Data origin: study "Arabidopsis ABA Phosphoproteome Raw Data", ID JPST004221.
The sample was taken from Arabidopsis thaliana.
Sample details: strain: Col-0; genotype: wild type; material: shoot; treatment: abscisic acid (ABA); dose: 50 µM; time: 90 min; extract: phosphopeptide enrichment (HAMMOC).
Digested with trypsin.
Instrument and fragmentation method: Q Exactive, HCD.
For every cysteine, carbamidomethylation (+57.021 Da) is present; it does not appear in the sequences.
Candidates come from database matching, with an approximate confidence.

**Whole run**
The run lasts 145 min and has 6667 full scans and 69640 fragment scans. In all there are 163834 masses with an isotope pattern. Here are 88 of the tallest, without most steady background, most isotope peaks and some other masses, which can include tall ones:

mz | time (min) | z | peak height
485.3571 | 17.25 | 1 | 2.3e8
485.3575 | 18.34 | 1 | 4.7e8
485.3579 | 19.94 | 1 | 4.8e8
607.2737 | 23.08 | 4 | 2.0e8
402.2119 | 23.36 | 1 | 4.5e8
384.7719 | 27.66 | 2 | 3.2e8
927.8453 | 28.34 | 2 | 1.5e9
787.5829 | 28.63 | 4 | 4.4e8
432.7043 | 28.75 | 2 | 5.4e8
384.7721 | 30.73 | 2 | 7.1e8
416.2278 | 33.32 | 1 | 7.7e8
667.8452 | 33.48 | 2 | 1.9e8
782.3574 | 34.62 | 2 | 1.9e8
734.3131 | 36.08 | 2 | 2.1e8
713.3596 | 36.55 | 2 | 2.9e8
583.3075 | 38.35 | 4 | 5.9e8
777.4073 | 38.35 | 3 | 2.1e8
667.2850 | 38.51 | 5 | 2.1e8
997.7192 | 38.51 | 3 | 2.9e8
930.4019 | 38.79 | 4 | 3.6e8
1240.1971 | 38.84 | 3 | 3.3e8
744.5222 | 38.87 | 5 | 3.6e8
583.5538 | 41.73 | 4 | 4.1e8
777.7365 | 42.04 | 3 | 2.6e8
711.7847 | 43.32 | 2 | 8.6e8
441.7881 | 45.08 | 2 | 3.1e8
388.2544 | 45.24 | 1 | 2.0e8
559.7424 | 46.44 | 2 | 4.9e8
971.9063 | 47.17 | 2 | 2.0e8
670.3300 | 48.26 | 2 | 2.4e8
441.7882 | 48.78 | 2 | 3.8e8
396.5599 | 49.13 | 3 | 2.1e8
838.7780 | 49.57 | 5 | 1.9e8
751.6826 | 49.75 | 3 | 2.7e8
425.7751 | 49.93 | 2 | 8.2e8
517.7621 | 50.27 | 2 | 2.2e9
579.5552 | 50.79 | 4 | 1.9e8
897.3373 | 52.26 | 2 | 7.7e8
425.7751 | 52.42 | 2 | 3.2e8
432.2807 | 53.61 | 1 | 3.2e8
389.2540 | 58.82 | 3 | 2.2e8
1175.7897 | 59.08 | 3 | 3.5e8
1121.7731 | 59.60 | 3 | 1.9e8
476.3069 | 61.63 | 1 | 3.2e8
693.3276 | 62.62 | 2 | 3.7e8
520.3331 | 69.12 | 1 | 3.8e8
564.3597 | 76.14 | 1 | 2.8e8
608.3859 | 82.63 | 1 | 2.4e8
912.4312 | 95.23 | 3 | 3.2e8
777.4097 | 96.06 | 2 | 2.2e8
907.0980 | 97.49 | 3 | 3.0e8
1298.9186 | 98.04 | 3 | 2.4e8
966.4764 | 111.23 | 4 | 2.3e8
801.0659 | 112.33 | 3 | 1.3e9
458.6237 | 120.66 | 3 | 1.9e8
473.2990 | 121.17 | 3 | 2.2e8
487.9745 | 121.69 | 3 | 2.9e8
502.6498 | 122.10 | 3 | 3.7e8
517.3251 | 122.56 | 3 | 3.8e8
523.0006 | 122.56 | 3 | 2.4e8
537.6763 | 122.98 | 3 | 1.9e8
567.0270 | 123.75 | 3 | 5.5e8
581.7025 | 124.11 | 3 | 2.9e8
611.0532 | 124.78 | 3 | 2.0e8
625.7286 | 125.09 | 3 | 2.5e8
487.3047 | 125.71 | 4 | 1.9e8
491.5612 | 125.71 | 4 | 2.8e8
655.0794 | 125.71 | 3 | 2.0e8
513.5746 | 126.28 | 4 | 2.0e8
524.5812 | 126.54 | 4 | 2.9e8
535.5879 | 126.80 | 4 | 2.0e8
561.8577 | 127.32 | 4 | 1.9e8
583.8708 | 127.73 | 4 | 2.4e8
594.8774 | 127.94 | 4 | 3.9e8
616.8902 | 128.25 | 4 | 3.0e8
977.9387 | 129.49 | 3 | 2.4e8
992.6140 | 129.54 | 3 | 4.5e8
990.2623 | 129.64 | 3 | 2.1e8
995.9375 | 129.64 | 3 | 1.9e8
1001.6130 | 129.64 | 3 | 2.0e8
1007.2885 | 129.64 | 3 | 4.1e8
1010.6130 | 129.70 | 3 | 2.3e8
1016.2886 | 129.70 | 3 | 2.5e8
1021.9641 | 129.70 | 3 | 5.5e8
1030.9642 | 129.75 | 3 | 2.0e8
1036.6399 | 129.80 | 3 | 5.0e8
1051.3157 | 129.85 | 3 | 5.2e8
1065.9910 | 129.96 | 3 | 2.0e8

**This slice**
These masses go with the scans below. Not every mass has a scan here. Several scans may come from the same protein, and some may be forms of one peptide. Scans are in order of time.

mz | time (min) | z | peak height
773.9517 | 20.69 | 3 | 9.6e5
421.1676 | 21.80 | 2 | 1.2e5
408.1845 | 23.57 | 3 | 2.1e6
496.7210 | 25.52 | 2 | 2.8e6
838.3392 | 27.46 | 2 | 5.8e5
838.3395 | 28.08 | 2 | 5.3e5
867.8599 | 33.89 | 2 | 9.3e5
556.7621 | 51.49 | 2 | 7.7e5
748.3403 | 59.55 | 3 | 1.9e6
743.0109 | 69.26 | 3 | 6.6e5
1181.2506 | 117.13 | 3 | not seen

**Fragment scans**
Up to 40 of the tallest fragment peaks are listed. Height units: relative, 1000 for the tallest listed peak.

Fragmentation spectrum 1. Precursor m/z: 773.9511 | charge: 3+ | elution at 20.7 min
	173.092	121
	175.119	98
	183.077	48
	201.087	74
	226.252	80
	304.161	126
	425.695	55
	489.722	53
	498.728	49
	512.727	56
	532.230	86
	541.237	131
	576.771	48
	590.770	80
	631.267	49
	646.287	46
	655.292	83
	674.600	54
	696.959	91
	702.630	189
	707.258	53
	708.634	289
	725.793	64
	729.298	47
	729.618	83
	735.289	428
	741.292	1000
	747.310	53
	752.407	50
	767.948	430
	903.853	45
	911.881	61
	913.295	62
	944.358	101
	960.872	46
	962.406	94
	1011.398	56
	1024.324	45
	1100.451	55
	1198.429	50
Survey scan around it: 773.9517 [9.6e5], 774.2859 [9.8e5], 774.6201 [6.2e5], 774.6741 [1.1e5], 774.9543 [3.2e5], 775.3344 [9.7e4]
Fragment ions:
* 175.119 = y1 +R
* 304.161 = y2 +E
* 707.258 = y17³⁺
* 201.087 = b2 +EA
* 512.727 = b9²⁺
* 541.237 = b10²⁺ +G
* 590.770 = b11²⁺ +V
* 655.292 = b12²⁺ +E
* 631.267 = y5-H3PO4
* 913.295 = y7-H3PO4
* 1198.429 = y10-H3PO4
* 903.853 = y15-H3PO4²⁺
* 960.872 = y16-H3PO4²⁺
* 1011.398 = y17-H3PO4²⁺
* 183.077 = b2-H2O
* 532.230 = b10-H2O²⁺
* 646.287 = b12-H2O²⁺
* 747.310 = b14-H3PO4²⁺
* 173.092 = a2
* 741.292 = precursor-H3PO4³⁺
* 767.948 = precursor-H2O³⁺
First choice: EATNADREHGVES[+79.9663]DS[+79.9663]EEER
Confidence: 0.99
Source protein: FACT complex subunit SPT16 (SPT16, O82491)

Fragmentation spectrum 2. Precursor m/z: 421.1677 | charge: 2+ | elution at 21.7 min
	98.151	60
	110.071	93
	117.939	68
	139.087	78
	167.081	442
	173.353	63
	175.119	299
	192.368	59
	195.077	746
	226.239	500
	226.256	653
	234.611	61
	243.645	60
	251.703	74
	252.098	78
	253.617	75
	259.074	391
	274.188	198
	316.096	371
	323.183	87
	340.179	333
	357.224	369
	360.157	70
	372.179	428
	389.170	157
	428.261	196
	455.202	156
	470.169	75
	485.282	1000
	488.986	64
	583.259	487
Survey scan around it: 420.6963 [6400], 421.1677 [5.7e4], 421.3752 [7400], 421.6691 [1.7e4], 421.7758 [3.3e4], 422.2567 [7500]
Fragment ions:
* 175.119 = y1 +R
* 274.188 = y2 +V
* 455.202 = y3 +T[+79.9663]
* 583.259 = y5 +GA
* 259.074 = b2 +[-17.0265]-QM[+15.9949]
* 316.096 = b3 +G
* 357.224 = y3-H3PO4
* 428.261 = y4-H3PO4
* 485.282 = y5-H3PO4
* 195.077 = b2-CH4SO
* 252.098 = b3-CH4SO
* 470.169 = b5-H3PO4
* 372.179 = precursor-H3PO4²⁺
* 389.170 = precursor-CH4SO²⁺
First choice: [-17.0265]-QM[+15.9949]GAT[+79.9663]VR
Confidence: 0.99
Source protein: Putative glutamine amidotransferase GAT1_2.1 (GAT1_2.1, Q8H0Z4)

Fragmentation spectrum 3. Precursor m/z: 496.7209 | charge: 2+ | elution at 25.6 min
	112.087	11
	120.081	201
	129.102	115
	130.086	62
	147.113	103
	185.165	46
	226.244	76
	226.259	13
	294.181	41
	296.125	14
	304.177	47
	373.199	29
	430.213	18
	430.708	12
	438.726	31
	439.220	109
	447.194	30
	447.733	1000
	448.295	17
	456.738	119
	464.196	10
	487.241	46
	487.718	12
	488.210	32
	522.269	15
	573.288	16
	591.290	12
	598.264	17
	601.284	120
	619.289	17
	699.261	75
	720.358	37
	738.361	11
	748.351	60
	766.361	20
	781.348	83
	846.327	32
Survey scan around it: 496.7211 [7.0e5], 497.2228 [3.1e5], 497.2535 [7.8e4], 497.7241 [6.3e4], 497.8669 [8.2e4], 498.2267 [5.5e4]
Fragment ions:
* 147.113 = y1 +K
* 294.181 = y2 +F
* 522.269 = y4 +NN
* 304.177 = b2 +RF
* 699.261 = b5 +S[+79.9663]NN
* 846.327 = b6 +F
* 129.102 = y1-H2O
* 130.086 = y1-NH3
* 591.290 = y5-H3PO4
* 738.361 = y6-H3PO4
* 373.199 = b3-H3PO4
* 487.241 = b4-H3PO4
* 601.284 = b5-H3PO4
* 748.351 = b6-H3PO4
* 447.733 = precursor-H3PO4²⁺
* 487.718 = precursor-H2O²⁺
* 488.210 = precursor-NH3²⁺
* 112.087 = imm. R-NH3
* 120.081 = imm. F
First choice: RFS[+79.9663]NNFK
Confidence: 0.98
Source protein: Glutathione reductase (AT9943_LOCUS11917, A0A7G2EQ54)

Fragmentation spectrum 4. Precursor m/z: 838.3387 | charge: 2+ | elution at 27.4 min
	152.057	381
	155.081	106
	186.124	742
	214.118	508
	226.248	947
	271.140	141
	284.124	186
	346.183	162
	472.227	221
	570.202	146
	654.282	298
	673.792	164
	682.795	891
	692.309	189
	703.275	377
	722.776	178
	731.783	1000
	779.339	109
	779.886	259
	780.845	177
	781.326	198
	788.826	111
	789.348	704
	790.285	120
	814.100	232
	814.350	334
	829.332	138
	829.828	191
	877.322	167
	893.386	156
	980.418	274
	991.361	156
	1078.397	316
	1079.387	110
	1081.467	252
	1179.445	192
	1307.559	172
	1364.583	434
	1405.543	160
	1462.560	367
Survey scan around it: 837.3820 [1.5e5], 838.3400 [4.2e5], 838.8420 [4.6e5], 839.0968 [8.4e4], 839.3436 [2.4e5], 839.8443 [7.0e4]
Fragment ions:
* 346.183 = y3 +GNR
* 570.202 = y5 +GS[+79.9663]
* 790.285 = y7 +GY
* 877.322 = y8 +S
* 991.361 = y9 +N
* 1078.397 = y10 +S
* 1179.445 = y11 +T
* 1405.543 = y13 +PE
* 703.275 = y13²⁺
* 1462.560 = y14 +G
* 731.783 = y14²⁺
* 781.326 = y15²⁺ +V
* 214.118 = b2 +NV
* 271.140 = b3 +G
* 472.227 = y5-H3PO4
* 692.309 = y7-H3PO4
* 779.339 = y8-H3PO4
* 893.386 = y9-H3PO4
* 980.418 = y10-H3PO4
* 1081.467 = y11-H3PO4
* 1307.559 = y13-H3PO4
* 654.282 = y13-H3PO4²⁺
* 1364.583 = y14-H3PO4
* 682.795 = y14-H3PO4²⁺
* 722.776 = y14-H2O²⁺
* 186.124 = a2
* 789.348 = precursor-H3PO4²⁺
* 829.332 = precursor-H2O²⁺
* 829.828 = precursor-NH3²⁺
* 155.081 = GP internal
* 284.124 = GPE internal
First choice: NVGPETSNSGYGS[+79.9663]GNR
Confidence: 0.99
Source protein: Casein kinase 1-like protein 3 (CKL3, Q93Z18)

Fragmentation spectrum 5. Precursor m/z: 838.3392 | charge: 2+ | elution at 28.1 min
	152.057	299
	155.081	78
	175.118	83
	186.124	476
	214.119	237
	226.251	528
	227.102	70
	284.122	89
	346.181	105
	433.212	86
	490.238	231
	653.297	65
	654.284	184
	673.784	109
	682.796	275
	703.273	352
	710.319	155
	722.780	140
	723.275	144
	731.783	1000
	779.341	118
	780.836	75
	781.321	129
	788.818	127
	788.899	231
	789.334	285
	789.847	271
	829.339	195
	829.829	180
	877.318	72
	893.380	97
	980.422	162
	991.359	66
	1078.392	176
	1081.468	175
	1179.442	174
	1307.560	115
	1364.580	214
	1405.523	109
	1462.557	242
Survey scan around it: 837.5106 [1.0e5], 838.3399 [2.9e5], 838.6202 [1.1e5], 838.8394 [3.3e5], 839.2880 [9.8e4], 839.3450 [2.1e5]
The same precursor as scan 4. A modification may sit on another residue here, which would move the fragments between the two sites. The peaks in common include scan 4's y9, y10, y11, y13, y13²⁺, y14, y14²⁺ and y15²⁺.
Fragment ions:
* 175.118 = y1 +R
* 346.181 = y3 +GN
* 433.212 = y4 +S
* 490.238 = y5 +G
* 653.297 = y6 +Y
* 710.319 = y7 +G
* 877.318 = y8 +S[+79.9663]
* 991.359 = y9 +N
* 1078.392 = y10 +S
* 1179.442 = y11 +T
* 1405.523 = y13 +PE
* 703.273 = y13²⁺
* 1462.557 = y14 +G
* 731.783 = y14²⁺
* 781.321 = y15²⁺ +V
* 214.119 = b2 +NV
* 779.341 = y8-H3PO4
* 893.380 = y9-H3PO4
* 980.422 = y10-H3PO4
* 1081.468 = y11-H3PO4
* 1307.560 = y13-H3PO4
* 654.284 = y13-H3PO4²⁺
* 1364.580 = y14-H3PO4
* 682.796 = y14-H3PO4²⁺
* 722.780 = y14-H2O²⁺
* 723.275 = y14-NH3²⁺
* 186.124 = a2
* 829.339 = precursor-H2O²⁺
* 829.829 = precursor-NH3²⁺
* 155.081 = GP internal
* 227.102 = PE internal
* 284.122 = GPE internal
First choice: NVGPETSNS[+79.9663]GYGSGNR
Confidence: 0.99
Source protein: Casein kinase 1-like protein 3 (CKL3, Q93Z18)

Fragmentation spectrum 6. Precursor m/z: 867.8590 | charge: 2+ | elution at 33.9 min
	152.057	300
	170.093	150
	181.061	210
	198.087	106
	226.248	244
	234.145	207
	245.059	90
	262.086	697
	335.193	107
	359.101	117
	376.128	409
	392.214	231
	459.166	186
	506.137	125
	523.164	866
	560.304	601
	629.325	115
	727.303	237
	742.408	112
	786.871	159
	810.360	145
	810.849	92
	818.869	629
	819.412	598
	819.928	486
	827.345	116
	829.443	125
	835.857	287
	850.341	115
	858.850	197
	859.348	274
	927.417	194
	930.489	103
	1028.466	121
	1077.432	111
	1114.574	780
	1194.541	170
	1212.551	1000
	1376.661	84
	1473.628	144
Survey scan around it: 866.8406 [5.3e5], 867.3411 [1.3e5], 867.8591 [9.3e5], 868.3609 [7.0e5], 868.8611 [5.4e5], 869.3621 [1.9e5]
Fragment ions:
* 234.145 = y2 +SK
* 335.193 = y3 +T
* 392.214 = y4 +G
* 560.304 = y6 +PA
* 727.303 = y7 +S[+79.9663]
* 927.417 = y9 +SL
* 1028.466 = y10 +T
* 1212.551 = y12 +PS
* 1473.628 = y14 +NM[+15.9949]
* 262.086 = b2 +NM[+15.9949]
* 376.128 = b3 +N
* 523.164 = b4 +M[+15.9949]
* 629.325 = y7-H3PO4
* 742.408 = y8-H3PO4
* 829.443 = y9-H3PO4
* 930.489 = y10-H3PO4
* 1114.574 = y12-H3PO4
* 1194.541 = y12-H2O
* 198.087 = b2-CH4SO
* 245.059 = b2-NH3
* 359.101 = b3-NH3
* 459.166 = b4-CH4SO
* 506.137 = b4-NH3
* 1077.432 = b10-H3PO4
* 818.869 = precursor-H3PO4²⁺
* 835.857 = precursor-CH4SO²⁺
* 858.850 = precursor-H2O²⁺
* 859.348 = precursor-NH3²⁺
First choice: NM[+15.9949]NM[+15.9949]PSTSLS[+79.9663]PAGTSK
Confidence: 0.99
Source protein: Casein kinase 1-like protein 3 (CKL3, Q93Z18)

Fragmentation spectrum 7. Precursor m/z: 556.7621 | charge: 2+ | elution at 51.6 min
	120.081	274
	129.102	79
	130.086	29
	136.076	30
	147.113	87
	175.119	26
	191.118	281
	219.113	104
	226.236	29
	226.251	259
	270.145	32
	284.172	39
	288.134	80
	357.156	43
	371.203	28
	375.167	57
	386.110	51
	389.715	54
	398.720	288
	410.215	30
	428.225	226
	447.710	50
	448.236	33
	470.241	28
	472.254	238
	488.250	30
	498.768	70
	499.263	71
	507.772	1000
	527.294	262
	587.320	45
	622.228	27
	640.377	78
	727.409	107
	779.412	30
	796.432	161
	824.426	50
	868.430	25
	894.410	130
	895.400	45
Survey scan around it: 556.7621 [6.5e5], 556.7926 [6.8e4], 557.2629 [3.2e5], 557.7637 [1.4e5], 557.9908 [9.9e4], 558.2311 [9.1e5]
Fragment ions:
* 147.113 = y1 +K
* 284.172 = y2 +H
* 371.203 = y3 +S
* 428.225 = y4 +G
* 527.294 = y5 +V
* 640.377 = y6 +I
* 727.409 = y7 +S
* 894.410 = y8 +S[+79.9663]
* 447.710 = y8²⁺
* 219.113 = b2 +AF
* 386.110 = b3 +S[+79.9663]
* 129.102 = y1-H2O
* 130.086 = y1-NH3
* 410.215 = y4-H2O
* 796.432 = y8-H3PO4
* 398.720 = y8-H3PO4²⁺
* 472.254 = y9-H3PO4²⁺
* 288.134 = b3-H3PO4
* 375.167 = b4-H3PO4
* 488.250 = b5-H3PO4
* 587.320 = b6-H3PO4
* 868.430 = b9-H3PO4
* 191.118 = a2
* 507.772 = precursor-H3PO4²⁺
* 120.081 = imm. F
First choice: AFS[+79.9663]SIVGSHK
Confidence: 0.99
Source protein: Magnesium transporter MRS2-5 (MRS2-5, Q9ZPR4)

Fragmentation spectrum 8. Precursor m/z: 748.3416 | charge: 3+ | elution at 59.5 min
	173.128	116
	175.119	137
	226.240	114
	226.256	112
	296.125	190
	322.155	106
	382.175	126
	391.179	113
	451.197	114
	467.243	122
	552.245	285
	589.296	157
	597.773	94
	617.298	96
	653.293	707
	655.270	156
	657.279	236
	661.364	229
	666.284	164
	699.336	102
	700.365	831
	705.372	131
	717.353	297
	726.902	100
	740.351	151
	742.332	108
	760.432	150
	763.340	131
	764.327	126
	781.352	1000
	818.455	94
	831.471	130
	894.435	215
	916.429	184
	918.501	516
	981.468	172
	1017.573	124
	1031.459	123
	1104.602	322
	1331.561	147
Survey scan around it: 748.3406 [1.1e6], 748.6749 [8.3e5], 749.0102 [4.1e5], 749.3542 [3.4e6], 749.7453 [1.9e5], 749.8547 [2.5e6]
Fragment ions:
* 175.119 = y1 +R
* 322.155 = y2 +M[+15.9949]
* 451.197 = y3 +E
* 552.245 = y4 +T
* 653.293 = y5 +T
* 781.352 = y6 +Q
* 391.179 = y6²⁺
* 894.435 = y7 +I
* 981.468 = y8 +S
* 916.429 = b8
* 1031.459 = b9 +D
* 589.296 = y5-CH4SO
* 717.353 = y6-CH4SO
* 763.340 = y6-H2O
* 764.327 = y6-NH3
* 382.175 = y6-H2O²⁺
* 597.773 = y11-H2O²⁺
* 705.372 = b7-H3PO4
* 818.455 = b8-H3PO4
* 467.243 = b9-H3PO4²⁺
* 1331.561 = b13-H2O
* 666.284 = b13-H2O²⁺
* 742.332 = precursor-H2O³⁺
First choice: LS[+79.9663]HLASNIDSGSSIQTTEM[+15.9949]R
Confidence: 0.60
Alternative assignments: LSHLAS[+79.9663]NIDSGSSIQTTEM[+15.9949]R (0.40)
The site of the modification is ambiguous.
Source protein: Dynamin-like protein ARC5 (ARC5, Q84N64)

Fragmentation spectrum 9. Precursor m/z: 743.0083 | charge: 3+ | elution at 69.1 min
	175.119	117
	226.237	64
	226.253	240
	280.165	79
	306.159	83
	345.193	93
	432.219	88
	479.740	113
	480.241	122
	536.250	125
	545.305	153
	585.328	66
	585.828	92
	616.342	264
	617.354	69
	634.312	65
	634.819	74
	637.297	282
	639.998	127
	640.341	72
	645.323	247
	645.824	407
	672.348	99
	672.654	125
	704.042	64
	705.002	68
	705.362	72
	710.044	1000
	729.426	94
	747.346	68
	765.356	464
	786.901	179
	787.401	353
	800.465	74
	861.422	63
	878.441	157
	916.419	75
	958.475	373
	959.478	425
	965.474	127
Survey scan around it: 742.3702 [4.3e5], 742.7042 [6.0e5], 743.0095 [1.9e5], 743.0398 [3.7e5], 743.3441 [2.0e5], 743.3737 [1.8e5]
Fragment ions:
* 175.119 = y1 +R
* 306.159 = y2 +M
* 536.250 = y4 +TE
* 637.297 = y5 +T
* 765.356 = y6 +Q
* 878.441 = y7 +I
* 965.474 = y8 +S
* 747.346 = y6-H2O
* 705.362 = b7-H3PO4
First choice: LS[+79.9663]HLASNIDSGSSIQTTEMR
Confidence: 0.50
Alternative assignments: LSHLAS[+79.9663]NIDSGSSIQTTEMR (0.30); LSHLASNIDS[+79.9663]GSSIQTTEMR (0.05); something else (0.15)
The site of the modification is ambiguous.
Source protein: Dynamin-like protein ARC5 (ARC5, Q84N64)

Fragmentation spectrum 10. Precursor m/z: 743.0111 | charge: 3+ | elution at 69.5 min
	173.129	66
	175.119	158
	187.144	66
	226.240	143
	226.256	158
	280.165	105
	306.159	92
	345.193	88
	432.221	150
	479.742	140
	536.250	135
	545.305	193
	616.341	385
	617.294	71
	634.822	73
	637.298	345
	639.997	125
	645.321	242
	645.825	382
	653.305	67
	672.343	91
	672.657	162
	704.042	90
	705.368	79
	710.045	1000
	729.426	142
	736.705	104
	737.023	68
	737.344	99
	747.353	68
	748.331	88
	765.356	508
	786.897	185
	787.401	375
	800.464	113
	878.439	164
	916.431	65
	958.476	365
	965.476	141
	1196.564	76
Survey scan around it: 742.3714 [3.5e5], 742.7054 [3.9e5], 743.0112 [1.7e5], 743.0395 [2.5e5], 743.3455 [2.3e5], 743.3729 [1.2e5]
Fragment ions:
* 175.119 = y1 +R
* 306.159 = y2 +M
* 536.250 = y4 +TE
* 637.298 = y5 +T
* 765.356 = y6 +Q
* 878.439 = y7 +I
* 965.476 = y8 +S
* 1196.564 = y11 +SGS
* 916.431 = b8
* 747.353 = y6-H2O
* 748.331 = y6-NH3
* 705.368 = b7-H3PO4
First choice: LS[+79.9663]HLASNIDSGSSIQTTEMR
Confidence: 0.60
Alternative assignments: LSHLAS[+79.9663]NIDSGSSIQTTEMR (0.35)
The site of the modification is ambiguous.
Source protein: Dynamin-like protein ARC5 (ARC5, Q84N64)

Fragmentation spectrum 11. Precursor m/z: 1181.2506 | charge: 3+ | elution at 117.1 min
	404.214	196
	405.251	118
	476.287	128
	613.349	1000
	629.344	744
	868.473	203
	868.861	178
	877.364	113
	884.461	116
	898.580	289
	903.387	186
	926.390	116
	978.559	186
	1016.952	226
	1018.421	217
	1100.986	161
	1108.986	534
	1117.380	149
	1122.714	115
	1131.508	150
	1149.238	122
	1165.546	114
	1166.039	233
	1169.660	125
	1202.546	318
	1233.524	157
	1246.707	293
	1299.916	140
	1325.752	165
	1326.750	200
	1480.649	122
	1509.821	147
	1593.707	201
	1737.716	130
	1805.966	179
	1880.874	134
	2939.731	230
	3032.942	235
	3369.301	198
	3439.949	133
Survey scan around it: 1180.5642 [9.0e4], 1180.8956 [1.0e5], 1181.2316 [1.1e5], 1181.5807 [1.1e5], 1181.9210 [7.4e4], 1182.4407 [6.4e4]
Fragment ions:
* 903.387 = y7
* 1018.421 = y8 +D
* 1131.508 = y9 +L
* 1202.546 = y10 +A
* 1593.707 = y13 +NNY
* 1016.952 = y17²⁺
* 1108.986 = y19²⁺ +PS
* 1165.546 = y20²⁺ +L
* 978.559 = b10
* 1325.752 = b13 +SFL
* 1509.821 = b15 +PS
* 1166.039 = y20²⁺ iso1
* 1326.750 = b13 iso1
First choice: GVQPLLDGVVSFLPSPNEVNNYALDQNNNEER
Confidence: 0.90
Source protein: Elongation factor G-1, mitochondrial (MEFG1, Q9C641) (or a close relative)

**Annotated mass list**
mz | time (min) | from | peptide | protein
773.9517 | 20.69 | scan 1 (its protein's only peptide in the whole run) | EATNADREHGVES[+79.9663]DS[+79.9663]EEER | SPT16 (rests on one peptide)
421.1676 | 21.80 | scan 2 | [-17.0265]-QM[+15.9949]GAT[+79.9663]VR | GAT1_2.1
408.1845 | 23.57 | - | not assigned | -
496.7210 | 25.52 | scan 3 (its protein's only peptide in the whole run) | RFS[+79.9663]NNFK | Glutathione reductase (A0A7G2EQ54) (rests on one peptide)
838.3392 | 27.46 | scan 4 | NVGPETSNSGYGS[+79.9663]GNR | CKL3
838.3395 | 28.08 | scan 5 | NVGPETSNS[+79.9663]GYGSGNR | CKL3
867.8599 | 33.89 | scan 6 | NM[+15.9949]NM[+15.9949]PSTSLS[+79.9663]PAGTSK | CKL3
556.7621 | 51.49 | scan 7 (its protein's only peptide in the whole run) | AFS[+79.9663]SIVGSHK | MRS2-5 (rests on one peptide)
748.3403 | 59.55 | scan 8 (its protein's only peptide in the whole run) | LS[+79.9663]HLASNIDSGSSIQTTEM[+15.9949]R (site uncertain) | ARC5 (rests on one peptide)
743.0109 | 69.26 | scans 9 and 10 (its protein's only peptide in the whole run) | LS[+79.9663]HLASNIDSGSSIQTTEMR (site uncertain) | ARC5 (rests on one peptide)
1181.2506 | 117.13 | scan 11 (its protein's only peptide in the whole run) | GVQPLLDGVVSFLPSPNEVNNYALDQNNNEER | MEFG1 (or a close relative) (rests on one peptide)

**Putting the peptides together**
- Scans 4, 5 and 6: 2 peptides of Casein kinase 1-like protein 3 (CKL3, Q93Z18). These scans cover residues 371-386 and 388-403 of its 415 residues.